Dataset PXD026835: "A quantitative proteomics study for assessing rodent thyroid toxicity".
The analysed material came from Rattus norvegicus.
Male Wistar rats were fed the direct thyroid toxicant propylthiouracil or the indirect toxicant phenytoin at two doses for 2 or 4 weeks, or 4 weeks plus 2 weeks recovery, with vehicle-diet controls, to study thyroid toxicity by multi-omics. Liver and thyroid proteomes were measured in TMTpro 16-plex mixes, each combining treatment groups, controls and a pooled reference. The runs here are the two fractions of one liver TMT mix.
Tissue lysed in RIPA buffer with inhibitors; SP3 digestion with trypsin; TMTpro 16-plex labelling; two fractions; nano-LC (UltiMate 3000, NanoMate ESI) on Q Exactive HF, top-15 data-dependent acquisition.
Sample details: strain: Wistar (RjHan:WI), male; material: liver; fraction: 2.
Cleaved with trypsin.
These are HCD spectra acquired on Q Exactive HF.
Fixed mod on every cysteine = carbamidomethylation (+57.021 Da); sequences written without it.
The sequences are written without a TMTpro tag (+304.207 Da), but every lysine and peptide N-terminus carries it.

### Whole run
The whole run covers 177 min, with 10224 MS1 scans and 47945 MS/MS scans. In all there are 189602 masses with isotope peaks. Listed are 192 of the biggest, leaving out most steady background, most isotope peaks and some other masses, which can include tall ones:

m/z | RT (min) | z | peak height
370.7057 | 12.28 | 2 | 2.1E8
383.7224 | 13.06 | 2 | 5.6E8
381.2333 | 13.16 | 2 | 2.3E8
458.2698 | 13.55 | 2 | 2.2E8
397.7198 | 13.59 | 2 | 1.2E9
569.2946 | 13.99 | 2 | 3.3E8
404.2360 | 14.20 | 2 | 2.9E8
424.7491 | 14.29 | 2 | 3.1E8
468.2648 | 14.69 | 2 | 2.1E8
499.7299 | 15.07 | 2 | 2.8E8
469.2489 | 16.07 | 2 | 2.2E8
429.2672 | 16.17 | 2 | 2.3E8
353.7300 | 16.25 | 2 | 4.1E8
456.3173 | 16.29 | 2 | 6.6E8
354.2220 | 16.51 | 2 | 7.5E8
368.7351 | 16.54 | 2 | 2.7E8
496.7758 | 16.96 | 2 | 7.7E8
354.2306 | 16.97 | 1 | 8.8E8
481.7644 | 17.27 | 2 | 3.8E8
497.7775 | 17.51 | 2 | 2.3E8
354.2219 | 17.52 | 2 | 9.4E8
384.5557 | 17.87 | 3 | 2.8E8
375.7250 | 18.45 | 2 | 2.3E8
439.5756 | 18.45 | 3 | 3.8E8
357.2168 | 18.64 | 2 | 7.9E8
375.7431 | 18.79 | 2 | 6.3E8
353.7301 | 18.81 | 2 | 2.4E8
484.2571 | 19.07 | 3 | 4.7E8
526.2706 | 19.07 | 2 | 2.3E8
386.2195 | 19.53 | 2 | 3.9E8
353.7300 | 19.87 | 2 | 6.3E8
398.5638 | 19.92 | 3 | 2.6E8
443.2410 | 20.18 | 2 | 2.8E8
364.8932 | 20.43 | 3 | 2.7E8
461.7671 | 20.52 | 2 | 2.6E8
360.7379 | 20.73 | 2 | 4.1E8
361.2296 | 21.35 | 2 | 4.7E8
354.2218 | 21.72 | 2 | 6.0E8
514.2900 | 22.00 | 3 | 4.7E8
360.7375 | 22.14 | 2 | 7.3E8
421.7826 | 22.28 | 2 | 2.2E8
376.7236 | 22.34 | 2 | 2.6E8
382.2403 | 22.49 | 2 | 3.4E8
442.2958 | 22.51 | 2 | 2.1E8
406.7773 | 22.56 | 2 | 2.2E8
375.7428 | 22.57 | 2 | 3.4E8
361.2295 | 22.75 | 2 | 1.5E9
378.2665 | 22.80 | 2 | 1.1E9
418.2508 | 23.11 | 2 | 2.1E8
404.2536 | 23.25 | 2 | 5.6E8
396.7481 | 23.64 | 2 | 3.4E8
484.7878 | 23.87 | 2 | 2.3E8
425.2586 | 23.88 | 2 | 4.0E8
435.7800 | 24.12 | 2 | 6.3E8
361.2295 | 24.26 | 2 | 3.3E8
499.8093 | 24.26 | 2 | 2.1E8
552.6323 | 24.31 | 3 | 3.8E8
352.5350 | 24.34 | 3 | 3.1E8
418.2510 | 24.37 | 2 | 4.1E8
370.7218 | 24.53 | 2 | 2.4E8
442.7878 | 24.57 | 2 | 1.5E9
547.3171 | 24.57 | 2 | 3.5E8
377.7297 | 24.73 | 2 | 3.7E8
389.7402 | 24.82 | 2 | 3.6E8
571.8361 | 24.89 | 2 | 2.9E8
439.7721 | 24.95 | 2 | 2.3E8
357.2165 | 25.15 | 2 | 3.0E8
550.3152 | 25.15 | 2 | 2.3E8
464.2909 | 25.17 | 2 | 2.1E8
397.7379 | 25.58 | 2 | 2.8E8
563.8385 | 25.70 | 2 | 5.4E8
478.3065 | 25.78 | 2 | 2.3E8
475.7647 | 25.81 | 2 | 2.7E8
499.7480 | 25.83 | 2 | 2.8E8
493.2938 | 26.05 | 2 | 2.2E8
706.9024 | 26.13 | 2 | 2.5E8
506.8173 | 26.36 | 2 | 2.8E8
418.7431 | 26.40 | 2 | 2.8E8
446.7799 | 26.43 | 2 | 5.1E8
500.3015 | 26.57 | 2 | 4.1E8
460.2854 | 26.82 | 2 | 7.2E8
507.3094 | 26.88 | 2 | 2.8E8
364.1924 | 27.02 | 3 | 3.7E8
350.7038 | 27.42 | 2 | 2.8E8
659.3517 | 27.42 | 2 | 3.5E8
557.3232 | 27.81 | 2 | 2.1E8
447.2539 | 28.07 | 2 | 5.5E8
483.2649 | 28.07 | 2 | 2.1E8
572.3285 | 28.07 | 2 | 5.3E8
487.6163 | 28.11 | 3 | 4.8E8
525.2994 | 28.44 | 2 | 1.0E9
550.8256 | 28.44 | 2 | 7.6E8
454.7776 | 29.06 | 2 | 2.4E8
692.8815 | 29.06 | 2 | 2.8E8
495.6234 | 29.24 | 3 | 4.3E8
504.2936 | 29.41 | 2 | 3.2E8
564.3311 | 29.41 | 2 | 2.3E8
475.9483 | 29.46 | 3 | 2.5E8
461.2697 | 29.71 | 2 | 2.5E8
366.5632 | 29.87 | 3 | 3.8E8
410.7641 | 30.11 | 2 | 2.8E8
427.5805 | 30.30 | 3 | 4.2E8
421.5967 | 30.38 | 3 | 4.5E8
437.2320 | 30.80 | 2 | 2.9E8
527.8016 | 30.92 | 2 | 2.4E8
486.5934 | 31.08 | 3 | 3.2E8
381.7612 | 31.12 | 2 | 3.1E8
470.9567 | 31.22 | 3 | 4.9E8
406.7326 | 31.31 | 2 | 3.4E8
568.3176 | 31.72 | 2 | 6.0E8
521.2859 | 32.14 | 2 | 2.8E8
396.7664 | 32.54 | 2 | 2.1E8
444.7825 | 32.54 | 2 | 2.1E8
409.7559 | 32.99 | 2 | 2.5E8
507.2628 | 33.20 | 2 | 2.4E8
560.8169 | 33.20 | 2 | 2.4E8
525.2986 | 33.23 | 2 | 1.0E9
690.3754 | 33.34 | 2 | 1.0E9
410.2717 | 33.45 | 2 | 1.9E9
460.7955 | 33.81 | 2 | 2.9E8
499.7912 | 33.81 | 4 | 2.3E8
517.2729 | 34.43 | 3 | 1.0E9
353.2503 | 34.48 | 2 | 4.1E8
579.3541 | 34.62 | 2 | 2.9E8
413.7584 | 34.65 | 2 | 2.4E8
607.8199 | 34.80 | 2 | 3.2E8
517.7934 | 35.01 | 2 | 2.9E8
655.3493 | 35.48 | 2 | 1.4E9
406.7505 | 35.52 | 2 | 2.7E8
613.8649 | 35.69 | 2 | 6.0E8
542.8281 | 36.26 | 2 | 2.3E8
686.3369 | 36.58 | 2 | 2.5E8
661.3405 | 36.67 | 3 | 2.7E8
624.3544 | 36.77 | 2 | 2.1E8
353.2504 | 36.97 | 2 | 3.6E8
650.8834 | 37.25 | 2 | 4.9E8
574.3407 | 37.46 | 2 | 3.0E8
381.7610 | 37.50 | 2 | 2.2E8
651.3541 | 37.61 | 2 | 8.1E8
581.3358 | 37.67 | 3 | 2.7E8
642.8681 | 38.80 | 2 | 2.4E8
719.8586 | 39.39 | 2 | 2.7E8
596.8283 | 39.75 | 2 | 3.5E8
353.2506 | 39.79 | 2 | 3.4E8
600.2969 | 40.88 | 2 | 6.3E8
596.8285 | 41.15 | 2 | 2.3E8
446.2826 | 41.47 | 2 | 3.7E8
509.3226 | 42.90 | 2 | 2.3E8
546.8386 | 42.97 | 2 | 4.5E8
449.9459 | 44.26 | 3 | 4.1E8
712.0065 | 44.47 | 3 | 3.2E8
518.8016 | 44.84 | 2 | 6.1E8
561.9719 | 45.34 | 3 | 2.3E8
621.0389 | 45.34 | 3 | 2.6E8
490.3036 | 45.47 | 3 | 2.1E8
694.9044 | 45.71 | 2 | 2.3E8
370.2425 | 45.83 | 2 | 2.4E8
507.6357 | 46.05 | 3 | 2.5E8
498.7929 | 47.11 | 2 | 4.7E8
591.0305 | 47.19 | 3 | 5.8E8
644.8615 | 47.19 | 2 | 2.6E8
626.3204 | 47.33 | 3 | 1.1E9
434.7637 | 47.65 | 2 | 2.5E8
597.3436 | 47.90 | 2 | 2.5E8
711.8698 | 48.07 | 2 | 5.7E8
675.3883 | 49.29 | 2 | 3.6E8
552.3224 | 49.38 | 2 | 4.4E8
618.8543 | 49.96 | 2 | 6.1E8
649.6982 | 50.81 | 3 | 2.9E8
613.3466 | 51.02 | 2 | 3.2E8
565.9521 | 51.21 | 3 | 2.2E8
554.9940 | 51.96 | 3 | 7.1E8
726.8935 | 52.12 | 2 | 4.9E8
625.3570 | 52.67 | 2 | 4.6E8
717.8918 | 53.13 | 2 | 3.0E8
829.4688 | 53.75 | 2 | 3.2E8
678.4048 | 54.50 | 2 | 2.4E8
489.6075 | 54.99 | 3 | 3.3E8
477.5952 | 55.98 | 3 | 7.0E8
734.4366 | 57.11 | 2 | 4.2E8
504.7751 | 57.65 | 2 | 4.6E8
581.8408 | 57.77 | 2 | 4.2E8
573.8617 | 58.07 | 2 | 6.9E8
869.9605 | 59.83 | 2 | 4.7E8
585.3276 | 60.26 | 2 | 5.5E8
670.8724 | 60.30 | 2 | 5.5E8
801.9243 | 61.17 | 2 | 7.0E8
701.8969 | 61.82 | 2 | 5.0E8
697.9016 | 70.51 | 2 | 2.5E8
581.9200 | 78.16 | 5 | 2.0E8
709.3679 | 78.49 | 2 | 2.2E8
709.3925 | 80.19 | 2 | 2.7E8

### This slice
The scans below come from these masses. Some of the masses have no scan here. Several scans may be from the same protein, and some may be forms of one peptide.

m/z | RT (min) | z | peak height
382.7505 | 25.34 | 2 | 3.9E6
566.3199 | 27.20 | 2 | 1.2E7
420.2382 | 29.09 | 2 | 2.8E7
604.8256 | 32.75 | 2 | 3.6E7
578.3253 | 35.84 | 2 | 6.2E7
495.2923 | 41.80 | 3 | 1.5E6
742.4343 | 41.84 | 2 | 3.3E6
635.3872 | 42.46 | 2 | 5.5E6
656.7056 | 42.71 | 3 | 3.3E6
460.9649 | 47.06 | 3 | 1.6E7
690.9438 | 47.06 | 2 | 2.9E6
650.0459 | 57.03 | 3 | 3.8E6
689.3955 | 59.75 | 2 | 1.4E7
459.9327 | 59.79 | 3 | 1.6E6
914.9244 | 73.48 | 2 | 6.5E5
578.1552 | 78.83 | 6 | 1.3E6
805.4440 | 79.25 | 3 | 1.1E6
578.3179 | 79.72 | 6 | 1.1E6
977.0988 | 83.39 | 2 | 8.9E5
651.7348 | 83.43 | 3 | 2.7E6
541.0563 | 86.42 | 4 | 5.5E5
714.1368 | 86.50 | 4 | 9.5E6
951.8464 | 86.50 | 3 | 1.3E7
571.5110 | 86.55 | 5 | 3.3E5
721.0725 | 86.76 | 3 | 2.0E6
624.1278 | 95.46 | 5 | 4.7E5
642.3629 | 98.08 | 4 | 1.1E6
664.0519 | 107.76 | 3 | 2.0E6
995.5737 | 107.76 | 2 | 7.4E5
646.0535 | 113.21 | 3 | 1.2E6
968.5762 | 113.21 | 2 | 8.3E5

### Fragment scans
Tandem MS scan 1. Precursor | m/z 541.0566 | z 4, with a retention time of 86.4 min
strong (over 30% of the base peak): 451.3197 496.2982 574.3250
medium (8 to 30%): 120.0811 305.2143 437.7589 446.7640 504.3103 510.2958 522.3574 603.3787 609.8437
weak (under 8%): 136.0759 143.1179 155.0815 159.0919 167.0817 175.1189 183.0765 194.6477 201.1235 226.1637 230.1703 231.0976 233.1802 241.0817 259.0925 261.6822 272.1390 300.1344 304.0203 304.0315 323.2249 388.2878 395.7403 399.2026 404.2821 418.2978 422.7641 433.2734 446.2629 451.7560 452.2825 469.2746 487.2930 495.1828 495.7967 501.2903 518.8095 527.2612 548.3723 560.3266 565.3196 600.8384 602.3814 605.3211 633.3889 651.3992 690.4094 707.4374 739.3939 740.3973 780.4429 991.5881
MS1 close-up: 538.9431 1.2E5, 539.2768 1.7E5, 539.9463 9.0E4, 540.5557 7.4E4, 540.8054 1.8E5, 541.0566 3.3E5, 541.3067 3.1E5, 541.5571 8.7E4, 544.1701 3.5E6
Possible identities:
- QAVSM[+15.9949]FVQAVEEAK (fairly high)
Assigned peaks: 120.08 = immonium F; 226.16 = y1++; 261.68 = y2++; 305.21 = cleaved tag; 433.27 = b1+; 451.32 = y1+; 504.31 = b2+; 522.36 = y2+; 603.38 = b3+; 633.39 = y3-H2O+; 651.40 = y3+; 690.41 = b4+; 780.44 = y4+

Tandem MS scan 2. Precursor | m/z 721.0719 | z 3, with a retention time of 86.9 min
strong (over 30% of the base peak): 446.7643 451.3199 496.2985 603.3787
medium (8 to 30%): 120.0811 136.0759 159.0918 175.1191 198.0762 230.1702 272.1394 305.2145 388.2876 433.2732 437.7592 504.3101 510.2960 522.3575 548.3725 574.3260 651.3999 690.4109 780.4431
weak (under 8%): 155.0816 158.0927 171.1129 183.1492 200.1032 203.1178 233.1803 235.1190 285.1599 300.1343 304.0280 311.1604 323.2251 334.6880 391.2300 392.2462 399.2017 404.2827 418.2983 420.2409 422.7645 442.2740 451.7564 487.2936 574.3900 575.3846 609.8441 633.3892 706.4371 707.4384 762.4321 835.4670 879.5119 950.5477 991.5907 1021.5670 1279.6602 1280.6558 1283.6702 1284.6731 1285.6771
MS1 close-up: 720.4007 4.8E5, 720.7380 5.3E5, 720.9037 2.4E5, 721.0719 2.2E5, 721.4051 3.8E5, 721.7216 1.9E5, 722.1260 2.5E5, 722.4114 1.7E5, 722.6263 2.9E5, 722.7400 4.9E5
The same neutral mass as scan 1, in a different charge state. Shared peaks include that scan's b1+, b2+, b3+, b4+, y1+, y2+, y3+ and y4+.
Possible identities:
- QAVSM[+15.9949]FVQAVEEAK (fairly high)
Assigned peaks: 120.08 = immonium F; 305.21 = cleaved tag; 433.27 = b1+; 451.32 = y1+; 504.31 = b2+; 522.36 = y2+; 575.38 = a3+; 603.38 = b3+; 633.39 = y3-H2O+; 651.40 = y3+; 690.41 = b4+; 762.43 = y4-H2O+; 780.44 = y4+; 879.51 = y5+; 950.55 = y6+

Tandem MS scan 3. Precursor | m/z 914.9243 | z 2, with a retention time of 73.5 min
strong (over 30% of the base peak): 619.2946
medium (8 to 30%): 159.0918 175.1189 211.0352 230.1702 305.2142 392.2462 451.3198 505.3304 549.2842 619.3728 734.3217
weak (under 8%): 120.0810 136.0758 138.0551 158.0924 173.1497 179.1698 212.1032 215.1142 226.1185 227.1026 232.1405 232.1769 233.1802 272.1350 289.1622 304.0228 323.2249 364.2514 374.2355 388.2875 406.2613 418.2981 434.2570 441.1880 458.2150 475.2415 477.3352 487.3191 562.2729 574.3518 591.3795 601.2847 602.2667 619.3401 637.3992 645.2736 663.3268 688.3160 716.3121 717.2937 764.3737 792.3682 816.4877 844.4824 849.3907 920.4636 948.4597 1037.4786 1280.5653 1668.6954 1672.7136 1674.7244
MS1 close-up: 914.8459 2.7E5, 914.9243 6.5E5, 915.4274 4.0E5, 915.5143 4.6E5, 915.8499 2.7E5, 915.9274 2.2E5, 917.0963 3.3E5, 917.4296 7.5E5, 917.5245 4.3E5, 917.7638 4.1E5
Possible identities:
- EDNEGVFN[+0.9840]GSWGGR (high)
Assigned peaks: 120.08 = immonium F; 158.09 = y1-NH3+; 159.09 = immonium W; 175.12 = y1+; 215.11 = y2-NH3+; 232.14 = y2+; 272.14 = y3-NH3+; 289.16 = y3+; 305.21 = cleaved tag; 406.26 = a1+; 434.26 = b1+; 458.22 = y4-NH3+; 475.24 = y4+; 549.28 = b2+; 562.27 = y5+; 601.28 = y6-H2O+; 602.27 = y6-NH3+; 619.29 = y6+; 663.33 = b3+; 716.31 = y7-H2O+; 717.29 = y7-NH3+; 734.32 = y7+; 764.37 = a4+; 792.37 = b4+; 849.39 = b5+; 920.46 = a6+; 948.46 = b6+; 1037.48 = y10+; 1280.57 = y12+

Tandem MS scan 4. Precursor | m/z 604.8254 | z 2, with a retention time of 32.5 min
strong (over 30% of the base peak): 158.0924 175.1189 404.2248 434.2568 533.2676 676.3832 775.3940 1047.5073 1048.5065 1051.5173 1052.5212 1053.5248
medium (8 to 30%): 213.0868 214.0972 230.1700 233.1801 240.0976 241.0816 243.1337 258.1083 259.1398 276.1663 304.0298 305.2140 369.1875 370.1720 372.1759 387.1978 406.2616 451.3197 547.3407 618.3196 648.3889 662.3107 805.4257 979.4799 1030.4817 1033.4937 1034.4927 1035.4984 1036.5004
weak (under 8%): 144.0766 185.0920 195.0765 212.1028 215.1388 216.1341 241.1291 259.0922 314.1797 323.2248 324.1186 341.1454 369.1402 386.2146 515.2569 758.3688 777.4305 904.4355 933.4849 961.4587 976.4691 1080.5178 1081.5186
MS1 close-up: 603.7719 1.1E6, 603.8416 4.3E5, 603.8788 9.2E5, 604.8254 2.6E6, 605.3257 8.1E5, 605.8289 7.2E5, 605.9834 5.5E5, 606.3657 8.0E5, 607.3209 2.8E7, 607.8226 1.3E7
Possible identities:
- ELEEQTR (high)
Assigned peaks: 158.09 = y1-NH3+; 175.12 = y1+; 215.14 = internal LE-CO; 240.10 = internal EQ-H2O; 241.08 = internal EE-H2O; 243.13 = internal LE; 258.11 = internal EQ; 259.09 = internal EE; 259.14 = y2-NH3+; 276.17 = y2+; 305.21 = cleaved tag; 372.18 = internal LEE; 386.21 = y3-H2O+; 387.20 = y3-NH3+; 404.22 = y3+; 406.26 = a1+; 434.26 = b1+; 515.26 = y4-H2O+; 533.27 = y4+; 547.34 = b2+; 648.39 = a3+; 662.31 = y5+; 676.38 = b3+; 758.37 = y6-NH3+; 775.39 = y6+; 777.43 = a4+; 805.43 = b4+; 933.48 = b5+

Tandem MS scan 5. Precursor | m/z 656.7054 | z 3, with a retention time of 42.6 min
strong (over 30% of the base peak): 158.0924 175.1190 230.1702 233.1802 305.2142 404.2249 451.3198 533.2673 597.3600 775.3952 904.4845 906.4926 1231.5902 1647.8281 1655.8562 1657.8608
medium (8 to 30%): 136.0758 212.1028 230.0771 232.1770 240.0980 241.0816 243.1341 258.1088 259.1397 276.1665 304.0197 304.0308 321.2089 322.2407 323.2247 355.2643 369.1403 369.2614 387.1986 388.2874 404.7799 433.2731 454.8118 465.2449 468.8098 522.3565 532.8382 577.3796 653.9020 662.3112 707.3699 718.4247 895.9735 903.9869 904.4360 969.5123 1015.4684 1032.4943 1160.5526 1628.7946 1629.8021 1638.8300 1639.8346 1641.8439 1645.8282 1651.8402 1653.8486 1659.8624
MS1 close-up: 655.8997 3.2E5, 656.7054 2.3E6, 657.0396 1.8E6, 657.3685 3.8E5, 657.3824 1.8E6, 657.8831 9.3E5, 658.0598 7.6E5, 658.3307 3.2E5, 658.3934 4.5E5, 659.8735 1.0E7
Relative to scan 4, this peptide measures about 759.46 Da heavier. Recurring here: that scan's y1+, y2+, y3+, y4+, y5+ and y6+.
Possible identities:
- KAQQELEEQTR (high)
Assigned peaks: 158.09 = y1-NH3+; 175.12 = y1+; 259.14 = y2-NH3+; 276.17 = y2+; 305.21 = cleaved tag; 369.26 = b1++; 387.20 = y3-NH3+; 404.22 = y3+; 404.78 = b2++; 468.81 = b3++; 532.84 = b4++; 533.27 = y4+; 597.36 = b5++; 653.90 = b6++; 662.31 = y5+; 718.42 = b7++; 775.40 = y6+; 904.44 = y7+; 1015.47 = y8-NH3+; 1032.49 = y8+; 1160.55 = y9+; 1231.59 = y10+

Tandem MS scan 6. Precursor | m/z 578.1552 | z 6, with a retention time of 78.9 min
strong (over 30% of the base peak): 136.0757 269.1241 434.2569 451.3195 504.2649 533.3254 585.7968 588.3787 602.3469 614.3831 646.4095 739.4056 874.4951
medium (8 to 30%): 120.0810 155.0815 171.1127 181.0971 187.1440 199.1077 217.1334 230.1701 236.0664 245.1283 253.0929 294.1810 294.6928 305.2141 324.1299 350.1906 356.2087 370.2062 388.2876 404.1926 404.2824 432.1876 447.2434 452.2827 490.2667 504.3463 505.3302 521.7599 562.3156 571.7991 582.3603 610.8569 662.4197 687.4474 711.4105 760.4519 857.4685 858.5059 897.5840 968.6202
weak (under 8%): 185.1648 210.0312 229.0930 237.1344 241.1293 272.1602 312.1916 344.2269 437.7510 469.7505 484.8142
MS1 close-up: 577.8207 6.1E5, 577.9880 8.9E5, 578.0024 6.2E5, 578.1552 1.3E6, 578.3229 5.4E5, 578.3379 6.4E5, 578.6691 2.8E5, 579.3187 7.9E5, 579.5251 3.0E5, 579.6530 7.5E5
Possible identities:
- VM[+15.9949]DHPGNYVEPTIVTGLVHDAPIVHK via the M+1 peak (low)
Assigned peaks: 136.08 = immonium Y; 269.12 = internal PGN; 272.16 = internal TGL; 294.18 = internal PTI-H2O; 294.69 = y2++; 305.21 = cleaved tag; 312.19 = internal PTI; 324.13 = internal HDA; 344.23 = y3++; 404.28 = b1+; 432.19 = internal PGNY; 451.32 = y1+; 484.81 = y6++; 533.33 = y7-H2O++; 588.38 = y2+; 602.35 = y8-NH3++; 610.86 = y8++; 687.45 = y3+; 739.41 = b4-CH4SO+; 897.58 = y5+; 968.62 = y6+

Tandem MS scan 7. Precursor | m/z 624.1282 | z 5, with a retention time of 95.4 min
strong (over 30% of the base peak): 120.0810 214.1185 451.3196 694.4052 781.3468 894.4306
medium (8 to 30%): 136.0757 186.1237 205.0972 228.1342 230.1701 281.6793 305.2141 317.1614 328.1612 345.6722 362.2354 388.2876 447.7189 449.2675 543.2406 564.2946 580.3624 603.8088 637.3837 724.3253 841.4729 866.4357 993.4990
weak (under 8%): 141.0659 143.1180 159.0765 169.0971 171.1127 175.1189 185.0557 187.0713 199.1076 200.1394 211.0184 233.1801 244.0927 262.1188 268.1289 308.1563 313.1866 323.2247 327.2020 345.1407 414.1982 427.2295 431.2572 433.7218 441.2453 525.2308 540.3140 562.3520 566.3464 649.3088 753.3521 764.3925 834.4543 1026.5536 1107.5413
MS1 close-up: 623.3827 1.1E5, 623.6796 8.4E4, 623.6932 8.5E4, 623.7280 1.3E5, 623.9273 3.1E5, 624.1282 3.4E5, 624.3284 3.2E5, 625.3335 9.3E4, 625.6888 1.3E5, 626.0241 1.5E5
Possible identities:
- GSDCGIVNVNIPTSGAEIGGAFGGEK via the M+2 peak (high)
Assigned peaks: 120.08 = immonium F; 143.12 = internal GI-CO; 159.08 = internal GE-CO; 171.11 = internal GI; 186.12 = internal VN-CO; 187.07 = internal GE; 199.11 = internal PT; 200.14 = internal NI-CO; 205.10 = internal FG; 214.12 = internal VN; 228.13 = internal NI; 244.09 = internal GGE; 262.12 = internal FGG; 281.68 = y2-H2O++; 305.21 = cleaved tag; 313.19 = internal VNV; 327.20 = internal IVN; 328.16 = internal NVN; 345.14 = internal SGAE; 362.24 = b1+; 414.20 = internal PTSGA; 427.23 = internal VNVN; 431.26 = b2-H2O+; 441.25 = internal NVNI; 449.27 = b2+; 451.32 = y1+; 543.24 = internal PTSGAE; 562.35 = y2-H2O+; 564.29 = b3+; 580.36 = y2+; 637.38 = y3+; 694.41 = y4+; 724.33 = b4+; 753.35 = a5+; 781.35 = b5+; 841.47 = y5+; 866.44 = a6+; 894.43 = b6+; 993.50 = b7+; 1026.55 = y8+; 1107.54 = b8+

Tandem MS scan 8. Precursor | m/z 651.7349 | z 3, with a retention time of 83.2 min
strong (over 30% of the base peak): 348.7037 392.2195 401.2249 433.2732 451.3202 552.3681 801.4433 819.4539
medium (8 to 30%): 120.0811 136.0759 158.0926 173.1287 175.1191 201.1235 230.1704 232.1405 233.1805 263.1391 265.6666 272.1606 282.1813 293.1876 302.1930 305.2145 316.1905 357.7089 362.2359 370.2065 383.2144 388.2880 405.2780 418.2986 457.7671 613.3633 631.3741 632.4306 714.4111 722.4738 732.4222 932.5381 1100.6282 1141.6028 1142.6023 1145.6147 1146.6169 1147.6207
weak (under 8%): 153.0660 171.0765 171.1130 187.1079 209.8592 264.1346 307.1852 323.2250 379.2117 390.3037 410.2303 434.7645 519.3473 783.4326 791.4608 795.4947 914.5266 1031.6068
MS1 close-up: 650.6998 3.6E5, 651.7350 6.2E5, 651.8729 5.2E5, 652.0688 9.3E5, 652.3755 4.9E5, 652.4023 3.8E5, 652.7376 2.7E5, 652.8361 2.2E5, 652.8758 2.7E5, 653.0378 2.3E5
Possible identities:
- GAPTTSLVSIAVTK (high)
Assigned peaks: 171.11 = internal AV; 173.13 = internal SL-CO; 187.11 = internal VS; 201.12 = internal SL; 272.16 = internal SIA; 305.21 = cleaved tag; 362.24 = b1+; 405.28 = a2+; 433.27 = b2+; 451.32 = y1+; 552.37 = y2+; 613.36 = b4-H2O+; 631.37 = b4+; 714.41 = b5-H2O+; 722.47 = y4+; 732.42 = b5+; 791.46 = a6+; 801.44 = b6-H2O+; 819.45 = b6+; 914.53 = b7-H2O+; 932.54 = b7+; 1031.61 = b8+; 1100.63 = b9-H2O+

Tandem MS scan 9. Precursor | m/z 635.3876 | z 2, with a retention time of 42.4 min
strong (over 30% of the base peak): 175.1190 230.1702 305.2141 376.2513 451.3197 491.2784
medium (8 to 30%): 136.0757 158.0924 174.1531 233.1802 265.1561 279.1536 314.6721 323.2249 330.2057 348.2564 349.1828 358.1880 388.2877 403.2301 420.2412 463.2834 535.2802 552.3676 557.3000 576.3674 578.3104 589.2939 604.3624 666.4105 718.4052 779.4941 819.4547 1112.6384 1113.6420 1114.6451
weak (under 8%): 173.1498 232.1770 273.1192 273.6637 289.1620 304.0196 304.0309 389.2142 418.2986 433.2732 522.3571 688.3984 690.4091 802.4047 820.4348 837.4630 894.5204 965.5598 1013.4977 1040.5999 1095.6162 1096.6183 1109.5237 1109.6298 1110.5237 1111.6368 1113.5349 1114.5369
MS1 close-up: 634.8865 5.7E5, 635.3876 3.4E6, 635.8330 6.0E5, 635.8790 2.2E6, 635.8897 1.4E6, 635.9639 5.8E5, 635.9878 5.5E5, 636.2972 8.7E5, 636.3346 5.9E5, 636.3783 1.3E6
Possible identities:
- DAISAGK (very low)
Assigned peaks: 305.21 = cleaved tag; 420.24 = b1+; 451.32 = y1+; 463.28 = a2+; 491.28 = b2+; 576.37 = a3+; 604.36 = b3+; 666.41 = y4+; 779.49 = y5+; 819.45 = b6+

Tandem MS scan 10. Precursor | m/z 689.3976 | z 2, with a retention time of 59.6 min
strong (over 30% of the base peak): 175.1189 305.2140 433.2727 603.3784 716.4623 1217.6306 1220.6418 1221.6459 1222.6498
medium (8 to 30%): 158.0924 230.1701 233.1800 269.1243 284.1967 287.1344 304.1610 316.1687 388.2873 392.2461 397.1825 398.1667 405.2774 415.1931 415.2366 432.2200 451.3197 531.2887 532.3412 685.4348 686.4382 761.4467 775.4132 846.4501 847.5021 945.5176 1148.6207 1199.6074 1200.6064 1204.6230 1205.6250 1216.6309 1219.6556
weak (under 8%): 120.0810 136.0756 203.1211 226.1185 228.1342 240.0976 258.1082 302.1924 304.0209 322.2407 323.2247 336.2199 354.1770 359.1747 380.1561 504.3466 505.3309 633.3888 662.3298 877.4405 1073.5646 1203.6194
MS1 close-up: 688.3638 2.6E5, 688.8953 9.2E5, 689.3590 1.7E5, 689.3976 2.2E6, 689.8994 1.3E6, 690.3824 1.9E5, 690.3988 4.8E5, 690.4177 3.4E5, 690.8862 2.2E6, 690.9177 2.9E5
Possible identities:
- QVALMVQER (high)
Assigned peaks: 158.09 = y1-NH3+; 175.12 = y1+; 228.13 = internal VQ; 240.10 = internal QE-H2O; 258.11 = internal QE; 284.20 = internal VAL; 287.13 = y2-NH3+; 304.16 = y2+; 305.21 = cleaved tag; 316.17 = internal ALM; 359.17 = internal MVQ; 405.28 = a1+; 415.19 = y3-NH3+; 415.24 = internal VALM; 432.22 = y3+; 433.27 = b1+; 504.35 = a2+; 531.29 = y4+; 532.34 = b2+; 603.38 = b3+; 662.33 = y5+; 716.46 = b4+; 775.41 = y6+; 846.45 = y7+; 847.50 = b5+; 945.52 = y8+

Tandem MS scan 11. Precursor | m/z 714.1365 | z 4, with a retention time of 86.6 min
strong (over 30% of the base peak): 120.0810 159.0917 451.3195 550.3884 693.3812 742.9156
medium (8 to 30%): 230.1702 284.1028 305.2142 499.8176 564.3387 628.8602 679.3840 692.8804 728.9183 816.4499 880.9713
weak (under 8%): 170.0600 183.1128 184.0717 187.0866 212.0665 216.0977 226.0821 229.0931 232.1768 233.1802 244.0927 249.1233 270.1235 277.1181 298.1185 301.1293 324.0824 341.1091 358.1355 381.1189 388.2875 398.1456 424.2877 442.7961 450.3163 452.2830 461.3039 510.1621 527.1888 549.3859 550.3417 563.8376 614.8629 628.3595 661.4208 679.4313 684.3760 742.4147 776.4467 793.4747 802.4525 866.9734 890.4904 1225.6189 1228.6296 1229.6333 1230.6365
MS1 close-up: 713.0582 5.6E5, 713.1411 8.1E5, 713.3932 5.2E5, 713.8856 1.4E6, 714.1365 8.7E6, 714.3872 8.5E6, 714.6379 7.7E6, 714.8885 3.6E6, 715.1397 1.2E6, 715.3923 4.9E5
Possible identities:
- FKNEEEVFEWNNEVK (high)
Assigned peaks: 120.08 = immonium F; 159.09 = immonium W; 216.10 = internal NE-CO; 226.08 = internal NE-H2O; 229.09 = internal NN; 244.09 = internal NE; 249.12 = internal FE-CO; 277.12 = internal FE; 301.13 = internal WN; 305.21 = cleaved tag; 358.14 = internal NNE; 424.29 = a1+; 442.80 = b2++; 451.32 = y1+; 452.28 = b1+; 499.82 = b3++; 550.39 = y2+; 564.34 = b4++; 628.86 = b5++; 661.42 = y3-H2O+; 679.43 = y3+; 684.38 = b6-H2O++; 693.38 = b6++; 742.92 = b7++; 776.45 = y4-NH3+; 793.47 = y4+; 816.45 = b8++; 880.97 = b9++; 890.49 = y5-NH3+

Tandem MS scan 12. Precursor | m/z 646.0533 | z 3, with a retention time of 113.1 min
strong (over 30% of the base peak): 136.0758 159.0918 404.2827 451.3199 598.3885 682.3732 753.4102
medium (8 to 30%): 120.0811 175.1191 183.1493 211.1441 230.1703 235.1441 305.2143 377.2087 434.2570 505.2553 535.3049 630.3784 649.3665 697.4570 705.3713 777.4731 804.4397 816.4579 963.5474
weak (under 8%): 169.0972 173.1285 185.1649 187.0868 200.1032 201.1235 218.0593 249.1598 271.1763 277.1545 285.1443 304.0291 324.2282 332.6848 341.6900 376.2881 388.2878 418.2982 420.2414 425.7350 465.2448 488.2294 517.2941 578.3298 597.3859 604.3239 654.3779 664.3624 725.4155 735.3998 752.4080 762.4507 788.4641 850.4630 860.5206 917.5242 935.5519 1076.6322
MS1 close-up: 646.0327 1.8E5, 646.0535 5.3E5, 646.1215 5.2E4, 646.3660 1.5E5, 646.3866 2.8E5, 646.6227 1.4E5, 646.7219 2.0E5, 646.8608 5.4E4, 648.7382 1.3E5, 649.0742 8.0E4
Possible identities:
- ETFAPILYVFK (high)
Assigned peaks: 120.08 = immonium F; 136.08 = immonium Y; 169.10 = internal AP; 183.15 = internal PI-CO; 211.14 = internal PI; 249.16 = internal LY-CO; 277.15 = internal LY; 305.21 = cleaved tag; 324.23 = internal PIL; 434.26 = b1+; 451.32 = y1+; 517.29 = b2-H2O+; 535.30 = b2+; 598.39 = y2+; 654.38 = a3+; 664.36 = b3-H2O+; 682.37 = b3+; 697.46 = y3+; 725.42 = a4+; 735.40 = b4-H2O+; 753.41 = b4+; 850.46 = b5+; 860.52 = y4+; 935.55 = a6+; 963.55 = b6+; 1076.63 = b7+

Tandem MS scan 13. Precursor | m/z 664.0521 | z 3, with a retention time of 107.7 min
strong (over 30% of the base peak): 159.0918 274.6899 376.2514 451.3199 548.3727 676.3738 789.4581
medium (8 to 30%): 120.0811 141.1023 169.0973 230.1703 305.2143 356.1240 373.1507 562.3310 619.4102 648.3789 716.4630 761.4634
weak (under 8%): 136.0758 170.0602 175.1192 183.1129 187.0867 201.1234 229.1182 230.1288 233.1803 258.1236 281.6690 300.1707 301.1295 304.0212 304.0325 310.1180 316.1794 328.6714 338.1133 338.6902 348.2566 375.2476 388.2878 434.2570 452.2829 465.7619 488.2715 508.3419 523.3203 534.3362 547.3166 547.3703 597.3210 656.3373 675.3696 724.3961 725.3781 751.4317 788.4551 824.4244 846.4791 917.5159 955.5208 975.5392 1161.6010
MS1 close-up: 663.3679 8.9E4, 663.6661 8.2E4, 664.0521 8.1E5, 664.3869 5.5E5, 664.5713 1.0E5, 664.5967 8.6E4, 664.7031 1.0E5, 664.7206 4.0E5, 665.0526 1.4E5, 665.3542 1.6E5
Possible identities:
- AWNIWADIPAPK (high)
Assigned peaks: 141.10 = internal PA-CO; 159.09 = immonium W; 169.10 = internal PA; 201.12 = internal DI-CO; 229.12 = internal DI; 230.13 = internal WA-CO; 258.12 = internal WA; 274.69 = y2++; 300.17 = internal IW; 301.13 = internal WN; 305.21 = cleaved tag; 348.26 = a1+; 373.15 = internal WAD; 376.25 = b1+; 451.32 = y1+; 534.34 = a2+; 548.37 = y2+; 562.33 = b2+; 619.41 = y3+; 648.38 = a3+; 676.37 = b3+; 716.46 = y4+; 761.46 = a4+; 789.46 = b4+; 975.54 = b5+; 1161.60 = b7+

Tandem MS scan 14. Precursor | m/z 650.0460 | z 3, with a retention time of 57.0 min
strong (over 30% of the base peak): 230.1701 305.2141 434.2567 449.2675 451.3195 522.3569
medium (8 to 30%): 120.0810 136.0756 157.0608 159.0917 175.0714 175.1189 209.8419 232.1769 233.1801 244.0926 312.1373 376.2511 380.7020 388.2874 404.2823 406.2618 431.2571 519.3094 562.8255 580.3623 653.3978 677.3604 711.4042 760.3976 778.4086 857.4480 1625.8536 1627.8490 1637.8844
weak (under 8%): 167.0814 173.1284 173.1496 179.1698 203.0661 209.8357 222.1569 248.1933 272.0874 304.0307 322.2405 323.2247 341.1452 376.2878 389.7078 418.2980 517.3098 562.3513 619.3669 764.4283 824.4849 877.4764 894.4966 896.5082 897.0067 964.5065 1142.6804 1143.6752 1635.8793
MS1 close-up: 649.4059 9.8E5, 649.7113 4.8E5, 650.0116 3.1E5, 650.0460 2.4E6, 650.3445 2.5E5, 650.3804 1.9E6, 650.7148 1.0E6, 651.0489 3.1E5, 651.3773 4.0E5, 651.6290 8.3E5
Possible identities:
- EKEELMEK (high)
Assigned peaks: 305.21 = cleaved tag; 406.26 = a1+; 434.26 = b1+; 451.32 = y1+; 562.35 = y2-H2O+; 562.83 = b4++; 580.36 = y2+; 619.37 = b5++; 711.40 = y3+; 824.48 = y4+

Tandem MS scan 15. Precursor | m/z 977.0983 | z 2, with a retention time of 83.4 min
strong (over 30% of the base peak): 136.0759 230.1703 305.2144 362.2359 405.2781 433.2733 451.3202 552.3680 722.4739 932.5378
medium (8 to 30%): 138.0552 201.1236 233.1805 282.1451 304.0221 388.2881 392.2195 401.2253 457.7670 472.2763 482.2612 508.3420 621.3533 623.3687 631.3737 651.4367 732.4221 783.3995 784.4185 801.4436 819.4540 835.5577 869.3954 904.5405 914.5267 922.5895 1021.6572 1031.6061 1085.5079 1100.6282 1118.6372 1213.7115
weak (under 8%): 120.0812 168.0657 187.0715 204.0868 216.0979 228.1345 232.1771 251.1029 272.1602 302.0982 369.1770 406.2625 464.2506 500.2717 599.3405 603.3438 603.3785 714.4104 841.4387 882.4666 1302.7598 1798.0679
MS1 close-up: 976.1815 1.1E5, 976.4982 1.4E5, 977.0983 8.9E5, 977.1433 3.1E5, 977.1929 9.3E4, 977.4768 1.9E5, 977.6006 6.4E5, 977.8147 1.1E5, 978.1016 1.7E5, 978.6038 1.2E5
Same neutral mass as scan 8, at another charge and at about the same time. Shared peaks include that scan's b4+, b5+, b6+, b7+, b8+, y1+, y2+ and y4+.
Possible identities:
- GAPTTSLVSIAVTK (high)
Assigned peaks: 201.12 = internal SL; 272.16 = internal SIA; 305.21 = cleaved tag; 362.24 = b1+; 405.28 = a2+; 433.27 = b2+; 451.32 = y1+; 500.27 = internal PTTSL; 552.37 = y2+; 599.34 = internal PTTSLV; 603.38 = a4+; 631.37 = b4+; 651.44 = y3+; 714.41 = b5-H2O+; 722.47 = y4+; 732.42 = b5+; 801.44 = b6-H2O+; 819.45 = b6+; 835.56 = y5+; 904.54 = a7+; 914.53 = b7-H2O+; 922.59 = y6+; 932.54 = b7+; 1021.66 = y7+; 1031.61 = b8+; 1100.63 = b9-H2O+; 1118.64 = b9+; 1213.71 = b10-H2O+; 1302.76 = b11+

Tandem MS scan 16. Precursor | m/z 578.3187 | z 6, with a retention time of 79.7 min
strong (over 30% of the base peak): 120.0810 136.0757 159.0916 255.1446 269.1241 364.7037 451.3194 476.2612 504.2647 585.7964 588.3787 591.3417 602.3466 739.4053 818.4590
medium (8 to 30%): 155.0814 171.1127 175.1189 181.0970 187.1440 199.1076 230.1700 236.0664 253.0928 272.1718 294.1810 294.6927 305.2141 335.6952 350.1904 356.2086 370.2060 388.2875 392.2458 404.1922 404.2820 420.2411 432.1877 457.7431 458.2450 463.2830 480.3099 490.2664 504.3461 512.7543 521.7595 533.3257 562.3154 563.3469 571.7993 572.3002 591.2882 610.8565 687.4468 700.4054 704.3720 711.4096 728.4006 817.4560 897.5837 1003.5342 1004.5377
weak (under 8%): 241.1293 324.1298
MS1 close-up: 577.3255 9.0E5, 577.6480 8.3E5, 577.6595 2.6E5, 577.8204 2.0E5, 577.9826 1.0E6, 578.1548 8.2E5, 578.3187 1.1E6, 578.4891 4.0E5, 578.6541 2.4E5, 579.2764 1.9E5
Possible identities:
- VM[+15.9949]DHPGNYVEPTIVTGLVHDAPIVHK via the M+2 peak (low)
Assigned peaks: 136.08 = immonium Y; 294.69 = y2++; 305.21 = cleaved tag; 404.28 = b1+; 451.32 = y1+; 533.33 = y7-H2O++; 588.38 = y2+; 602.35 = y8-NH3++; 610.86 = y8++; 687.45 = y3+; 739.41 = b4-CH4SO+; 897.58 = y5+

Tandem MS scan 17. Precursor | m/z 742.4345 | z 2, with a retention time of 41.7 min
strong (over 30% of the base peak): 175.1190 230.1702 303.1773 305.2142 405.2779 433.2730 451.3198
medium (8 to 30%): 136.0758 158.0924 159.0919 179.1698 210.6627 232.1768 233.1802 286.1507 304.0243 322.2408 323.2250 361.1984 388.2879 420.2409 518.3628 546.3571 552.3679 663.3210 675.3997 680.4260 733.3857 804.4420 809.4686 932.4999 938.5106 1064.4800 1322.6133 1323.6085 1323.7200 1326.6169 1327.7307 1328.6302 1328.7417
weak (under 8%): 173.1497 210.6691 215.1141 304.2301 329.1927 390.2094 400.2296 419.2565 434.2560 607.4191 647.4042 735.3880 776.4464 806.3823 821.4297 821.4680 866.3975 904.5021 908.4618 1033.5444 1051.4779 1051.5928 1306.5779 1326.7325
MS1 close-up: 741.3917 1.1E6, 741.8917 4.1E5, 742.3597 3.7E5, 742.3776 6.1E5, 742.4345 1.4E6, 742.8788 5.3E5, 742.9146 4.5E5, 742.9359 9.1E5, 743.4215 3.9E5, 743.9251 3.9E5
Possible identities:
- QIEEQTK (high)
Assigned peaks: 305.21 = cleaved tag; 405.28 = a1+; 433.27 = b1+; 451.32 = y1+; 518.36 = a2+; 546.36 = b2+; 552.37 = y2+; 647.40 = a3+; 675.40 = b3+; 680.43 = y3+; 776.45 = a4+; 804.44 = b4+; 809.47 = y4+; 904.50 = a5+; 932.50 = b5+; 938.51 = y5+; 1033.54 = b6+; 1051.59 = y6+

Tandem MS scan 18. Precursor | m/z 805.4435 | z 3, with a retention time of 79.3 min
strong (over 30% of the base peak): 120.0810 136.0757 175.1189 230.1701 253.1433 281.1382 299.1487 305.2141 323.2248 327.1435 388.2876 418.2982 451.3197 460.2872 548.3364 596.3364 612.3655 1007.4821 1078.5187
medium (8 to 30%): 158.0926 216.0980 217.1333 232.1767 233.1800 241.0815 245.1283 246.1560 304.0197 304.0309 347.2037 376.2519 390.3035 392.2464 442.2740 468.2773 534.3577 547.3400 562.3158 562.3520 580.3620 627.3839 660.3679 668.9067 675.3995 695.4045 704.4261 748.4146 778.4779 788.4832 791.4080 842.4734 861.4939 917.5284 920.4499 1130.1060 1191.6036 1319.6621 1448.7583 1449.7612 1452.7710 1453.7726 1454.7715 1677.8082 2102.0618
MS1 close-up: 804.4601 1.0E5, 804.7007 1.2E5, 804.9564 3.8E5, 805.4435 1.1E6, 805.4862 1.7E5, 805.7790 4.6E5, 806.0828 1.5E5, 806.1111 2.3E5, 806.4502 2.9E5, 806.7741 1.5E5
Possible identities:
- KTQEQLASEMAELTAR (high)
Assigned peaks: 158.09 = y1-NH3+; 175.12 = y1+; 246.16 = y2+; 305.21 = cleaved tag; 347.20 = y3+; 442.27 = y4-H2O+; 460.29 = y4+; 548.34 = b4++; 612.37 = b5++; 660.37 = y6+; 668.91 = b6++; 704.43 = b7++; 791.41 = y7+; 920.45 = y8+; 1007.48 = y9+; 1078.52 = y10+; 1191.60 = y11+; 1319.66 = y12+; 1677.81 = y15+

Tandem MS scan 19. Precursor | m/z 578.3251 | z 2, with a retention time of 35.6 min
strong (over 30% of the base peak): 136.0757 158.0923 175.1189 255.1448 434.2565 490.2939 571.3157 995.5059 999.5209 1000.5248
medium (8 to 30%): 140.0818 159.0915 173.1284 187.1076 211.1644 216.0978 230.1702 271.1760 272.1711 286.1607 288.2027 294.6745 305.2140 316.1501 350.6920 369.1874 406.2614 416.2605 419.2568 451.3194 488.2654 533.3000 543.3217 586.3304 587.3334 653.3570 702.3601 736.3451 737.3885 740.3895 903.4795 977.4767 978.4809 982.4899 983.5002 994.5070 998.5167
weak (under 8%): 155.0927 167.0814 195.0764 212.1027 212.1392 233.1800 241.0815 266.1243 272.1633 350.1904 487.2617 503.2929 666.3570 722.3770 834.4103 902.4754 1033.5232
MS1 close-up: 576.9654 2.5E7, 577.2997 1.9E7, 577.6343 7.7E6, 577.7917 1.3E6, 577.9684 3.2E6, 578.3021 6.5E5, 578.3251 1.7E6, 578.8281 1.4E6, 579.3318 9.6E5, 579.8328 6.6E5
Possible identities:
- NAYSQIR (high)
Assigned peaks: 136.08 = immonium Y; 158.09 = y1-NH3+; 175.12 = y1+; 271.18 = y2-NH3+; 288.20 = y2+; 305.21 = cleaved tag; 416.26 = y3+; 419.26 = b1+; 490.29 = b2+; 503.29 = y4+; 653.36 = b3+; 666.36 = y5+; 722.38 = b4-H2O+; 737.39 = y6+; 740.39 = b4+

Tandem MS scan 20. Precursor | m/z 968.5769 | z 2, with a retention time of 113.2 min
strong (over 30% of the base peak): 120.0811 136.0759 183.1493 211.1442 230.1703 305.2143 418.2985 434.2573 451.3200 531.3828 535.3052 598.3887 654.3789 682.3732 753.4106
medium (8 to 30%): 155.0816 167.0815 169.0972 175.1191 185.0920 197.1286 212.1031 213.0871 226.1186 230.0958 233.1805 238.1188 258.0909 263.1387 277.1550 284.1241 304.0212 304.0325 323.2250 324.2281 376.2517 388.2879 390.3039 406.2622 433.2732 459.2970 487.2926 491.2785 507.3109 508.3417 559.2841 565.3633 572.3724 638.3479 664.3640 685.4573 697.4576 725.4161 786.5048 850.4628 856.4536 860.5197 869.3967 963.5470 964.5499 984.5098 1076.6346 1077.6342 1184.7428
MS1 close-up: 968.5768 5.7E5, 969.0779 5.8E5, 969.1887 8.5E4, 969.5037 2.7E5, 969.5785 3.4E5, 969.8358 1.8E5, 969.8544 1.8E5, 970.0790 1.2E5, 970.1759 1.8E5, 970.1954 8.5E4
Same neutral mass as scan 12, at another charge and at about the same time. The peaks in common include that scan's b4+, b5+, b6+, b7+, y1+, y2+, y3+ and y4+.
Possible identities:
- ETFAPILYVFK (high)
Assigned peaks: 120.08 = immonium F; 136.08 = immonium Y; 169.10 = internal AP; 183.15 = internal PI-CO; 211.14 = internal PI; 263.14 = internal YV; 277.16 = internal LY; 305.21 = cleaved tag; 324.23 = internal PIL; 406.26 = a1+; 434.26 = b1+; 451.32 = y1+; 487.29 = internal PILY; 507.31 = a2+; 535.31 = b2+; 598.39 = y2+; 654.38 = a3+; 664.36 = b3-H2O+; 682.37 = b3+; 697.46 = y3+; 725.42 = a4+; 753.41 = b4+; 850.46 = b5+; 860.52 = y4+; 963.55 = b6+; 964.55 = b6+ M+1; 1076.63 = b7+

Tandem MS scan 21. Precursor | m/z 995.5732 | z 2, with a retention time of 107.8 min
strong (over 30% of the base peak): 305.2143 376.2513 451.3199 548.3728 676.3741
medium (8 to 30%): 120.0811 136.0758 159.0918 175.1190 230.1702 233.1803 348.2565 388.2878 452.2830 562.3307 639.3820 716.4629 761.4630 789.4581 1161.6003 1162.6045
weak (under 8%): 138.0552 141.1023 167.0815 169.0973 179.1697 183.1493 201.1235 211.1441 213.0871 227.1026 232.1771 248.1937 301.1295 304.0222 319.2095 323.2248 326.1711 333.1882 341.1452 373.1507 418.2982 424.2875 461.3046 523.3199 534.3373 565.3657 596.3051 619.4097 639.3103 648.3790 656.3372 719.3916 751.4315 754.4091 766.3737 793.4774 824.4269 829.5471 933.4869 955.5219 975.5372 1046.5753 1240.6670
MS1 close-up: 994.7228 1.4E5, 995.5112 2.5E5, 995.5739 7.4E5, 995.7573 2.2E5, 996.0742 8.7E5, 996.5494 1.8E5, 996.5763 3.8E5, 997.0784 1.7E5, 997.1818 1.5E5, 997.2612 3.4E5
Same neutral mass as scan 13, in a different charge state and at about the same time. Recurring here: that scan's b3+, b4+, b5+, b7+, y1+, y2+, y3+ and y4+.
Possible identities:
- AWNIWADIPAPK (high)
Assigned peaks: 141.10 = internal PA-CO; 159.09 = immonium W; 169.10 = internal PA; 183.15 = internal IP-CO; 211.14 = internal IP; 301.13 = internal WN; 305.21 = cleaved tag; 326.17 = internal DIP; 348.26 = a1+; 373.15 = internal WAD; 376.25 = b1+; 451.32 = y1+; 534.34 = a2+; 548.37 = y2+; 562.33 = b2+; 619.41 = y3+; 648.38 = a3+; 676.37 = b3+; 716.46 = y4+; 761.46 = a4+; 789.46 = b4+; 829.55 = y5+; 975.54 = b5+; 1046.58 = b6+; 1161.60 = b7+; 1162.60 = b7+ M+1

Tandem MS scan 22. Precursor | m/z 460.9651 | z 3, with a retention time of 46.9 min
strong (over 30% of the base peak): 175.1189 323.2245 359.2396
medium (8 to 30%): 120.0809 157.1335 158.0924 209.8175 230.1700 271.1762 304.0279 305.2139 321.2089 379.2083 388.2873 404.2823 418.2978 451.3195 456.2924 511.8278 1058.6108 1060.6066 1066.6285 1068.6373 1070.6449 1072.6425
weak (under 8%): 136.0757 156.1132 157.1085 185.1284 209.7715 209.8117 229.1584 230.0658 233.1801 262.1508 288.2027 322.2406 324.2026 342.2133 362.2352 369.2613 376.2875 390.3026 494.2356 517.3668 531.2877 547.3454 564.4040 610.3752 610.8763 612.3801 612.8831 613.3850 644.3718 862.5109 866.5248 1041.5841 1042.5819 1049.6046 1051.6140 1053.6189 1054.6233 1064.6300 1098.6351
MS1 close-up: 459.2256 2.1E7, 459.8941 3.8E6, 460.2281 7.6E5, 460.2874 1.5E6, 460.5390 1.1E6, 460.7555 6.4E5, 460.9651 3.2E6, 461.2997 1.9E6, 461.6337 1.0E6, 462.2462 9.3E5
Possible identities:
- KIGDALR (high)
Assigned peaks: 157.11 = y1-H2O+; 158.09 = y1-NH3+; 175.12 = y1+; 271.18 = y2-NH3+; 288.20 = y2+; 305.21 = cleaved tag; 342.21 = y3-NH3+; 359.24 = y3+; 369.26 = b1++; 511.83 = b4++; 531.29 = y5+; 547.35 = b5++; 644.37 = y6+

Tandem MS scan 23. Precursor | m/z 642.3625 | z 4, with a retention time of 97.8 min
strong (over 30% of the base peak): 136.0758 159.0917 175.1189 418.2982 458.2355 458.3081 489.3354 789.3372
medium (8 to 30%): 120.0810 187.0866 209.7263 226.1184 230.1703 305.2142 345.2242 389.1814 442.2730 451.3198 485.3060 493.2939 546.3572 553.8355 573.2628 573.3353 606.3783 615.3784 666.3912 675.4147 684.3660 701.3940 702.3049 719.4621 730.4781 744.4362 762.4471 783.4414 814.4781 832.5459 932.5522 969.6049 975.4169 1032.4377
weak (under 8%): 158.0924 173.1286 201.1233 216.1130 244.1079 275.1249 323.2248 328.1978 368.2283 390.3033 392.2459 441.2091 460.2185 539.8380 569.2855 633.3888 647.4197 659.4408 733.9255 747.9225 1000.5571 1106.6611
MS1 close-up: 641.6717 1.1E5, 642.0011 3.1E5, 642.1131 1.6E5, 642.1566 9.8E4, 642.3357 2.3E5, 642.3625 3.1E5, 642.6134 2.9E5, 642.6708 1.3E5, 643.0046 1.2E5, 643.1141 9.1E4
Possible identities:
- STLLIHHPQYAWLQDLGLR via the M+1 peak (high)
Assigned peaks: 136.08 = immonium Y; 158.09 = y1-NH3+; 159.09 = immonium W; 175.12 = y1+; 226.12 = internal PQ; 275.12 = internal HH; 305.21 = cleaved tag; 328.20 = y3-NH3+; 345.22 = y3+; 389.18 = internal PQY; 392.25 = b1+; 458.31 = y4+; 460.22 = internal PQYA; 485.31 = b6++; 493.29 = b2+; 553.84 = b7++; 573.34 = y5+; 606.38 = b3+; 666.39 = b9++; 684.37 = y6-NH3+; 701.39 = y6+; 719.46 = b4+; 747.92 = b10++; 783.44 = b11++; 814.48 = y7+; 832.55 = b5+; 969.60 = b6+; 1000.56 = y8+; 1106.66 = b7+

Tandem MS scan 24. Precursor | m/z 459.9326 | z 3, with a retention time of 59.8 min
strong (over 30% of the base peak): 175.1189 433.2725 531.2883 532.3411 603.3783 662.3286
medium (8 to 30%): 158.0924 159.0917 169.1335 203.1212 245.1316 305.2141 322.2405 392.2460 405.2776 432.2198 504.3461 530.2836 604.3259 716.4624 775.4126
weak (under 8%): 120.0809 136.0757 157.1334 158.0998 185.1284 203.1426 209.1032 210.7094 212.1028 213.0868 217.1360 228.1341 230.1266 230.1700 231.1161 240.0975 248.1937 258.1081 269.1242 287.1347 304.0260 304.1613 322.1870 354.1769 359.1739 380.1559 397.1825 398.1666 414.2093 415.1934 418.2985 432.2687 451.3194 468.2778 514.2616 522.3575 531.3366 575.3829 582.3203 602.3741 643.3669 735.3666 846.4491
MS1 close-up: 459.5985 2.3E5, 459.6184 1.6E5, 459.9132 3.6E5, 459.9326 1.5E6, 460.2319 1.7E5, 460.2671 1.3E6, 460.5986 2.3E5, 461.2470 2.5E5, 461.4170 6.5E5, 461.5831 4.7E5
Same neutral mass as scan 10, at another charge and at about the same time. The peaks in common include that scan's b4+, y1+, y2+, y3+, y4+, y5+, y6+ and y7+.
Possible identities:
- QVALMVQER (high)
Assigned peaks: 157.13 = internal AL-CO; 158.09 = y1-NH3+; 175.12 = y1+; 185.13 = internal AL; 203.12 = internal MV-CO; 217.14 = internal LM-CO; 228.13 = internal VQ; 231.12 = internal MV; 240.10 = internal QE-H2O; 245.13 = internal LM; 258.11 = internal QE; 287.13 = y2-NH3+; 304.16 = y2+; 305.21 = cleaved tag; 359.17 = internal MVQ; 405.28 = a1+; 414.21 = y3-H2O+; 415.19 = y3-NH3+; 432.22 = y3+; 433.27 = b1+; 504.35 = a2+; 514.26 = y4-NH3+; 531.29 = y4+; 532.34 = b2+; 575.38 = a3+; 603.38 = b3+; 662.33 = y5+; 716.46 = b4+; 775.41 = y6+; 846.45 = y7+

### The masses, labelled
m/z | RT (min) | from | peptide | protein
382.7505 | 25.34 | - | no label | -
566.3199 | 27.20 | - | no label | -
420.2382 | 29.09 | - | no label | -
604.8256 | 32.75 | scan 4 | ELEEQTR | Msn
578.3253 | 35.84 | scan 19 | NAYSQIR | Aldh7a1
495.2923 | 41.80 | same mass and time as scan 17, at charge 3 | QIEEQTK | Msn (or a close relative)
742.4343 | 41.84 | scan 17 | QIEEQTK | Msn (or a close relative)
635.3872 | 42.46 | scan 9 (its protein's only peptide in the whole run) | DAISAGK (only a guess) | Cherp, if the peptide is right (rests on one peptide)
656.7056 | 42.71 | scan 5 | KAQQELEEQTR | Msn
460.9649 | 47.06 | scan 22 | KIGDALR | Aldh7a1 (or a close relative)
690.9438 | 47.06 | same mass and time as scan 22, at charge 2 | KIGDALR | Aldh7a1 (or a close relative)
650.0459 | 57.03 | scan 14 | EKEELMEK | Msn
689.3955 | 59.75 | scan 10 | QVALMVQER | Aldh7a1
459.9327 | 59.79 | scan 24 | QVALMVQER | Aldh7a1
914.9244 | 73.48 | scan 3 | EDNEGVFN[+0.9840]GSWGGR | Aldh7a1
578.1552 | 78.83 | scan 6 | VM[+15.9949]DHPGNYVEPTIVTGLVHDAPIVHK via the M+1 peak (uncertain) | Aldh7a1, if the peptide is right
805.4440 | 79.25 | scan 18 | KTQEQLASEMAELTAR | Msn
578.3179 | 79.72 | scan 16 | VM[+15.9949]DHPGNYVEPTIVTGLVHDAPIVHK via the M+2 peak (uncertain) | Aldh7a1, if the peptide is right
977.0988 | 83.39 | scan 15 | GAPTTSLVSIAVTK | Aldh7a1
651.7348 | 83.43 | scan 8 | GAPTTSLVSIAVTK | Aldh7a1
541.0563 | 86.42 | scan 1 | QAVSM[+15.9949]FVQAVEEAK | Aldh7a1
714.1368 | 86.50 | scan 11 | FKNEEEVFEWNNEVK | Aldh7a1
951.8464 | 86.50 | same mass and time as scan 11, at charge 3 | FKNEEEVFEWNNEVK | Aldh7a1
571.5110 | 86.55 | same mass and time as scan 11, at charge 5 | FKNEEEVFEWNNEVK | Aldh7a1
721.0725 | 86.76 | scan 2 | QAVSM[+15.9949]FVQAVEEAK | Aldh7a1
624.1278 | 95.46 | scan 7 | GSDCGIVNVNIPTSGAEIGGAFGGEK via the M+2 peak | Aldh7a1
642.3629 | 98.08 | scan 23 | STLLIHHPQYAWLQDLGLR via the M+1 peak | Aldh7a1
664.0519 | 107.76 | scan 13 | AWNIWADIPAPK | Aldh7a1
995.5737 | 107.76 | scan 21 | AWNIWADIPAPK | Aldh7a1
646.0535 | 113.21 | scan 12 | ETFAPILYVFK | Aldh7a1
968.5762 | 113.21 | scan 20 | ETFAPILYVFK | Aldh7a1

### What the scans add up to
- Scans 1, 2, 3, 7, 8, 10, 11, 12, 13, 15, 19, 20, 21, 22, 23 and 24: 11 peptides of Alpha-aminoadipic semialdehyde dehydrogenase (Aldh7a1, Q64057). These scans cover residues 30-62, 98-109, 116-122, 219-232, 281-289, 352-358, 376-389, 427-452 and 475-500 of its 539 residues. 1 of the peptides could also come from a close relative. Scans 6 and 16 may belong here too.
- Scans 4, 5, 14, 17 and 18: 5 peptides of Moesin (Msn, O35763). These scans cover residues 343-350, 353-370 and 412-427 of its 577 residues. 1 of the peptides could also come from a close relative.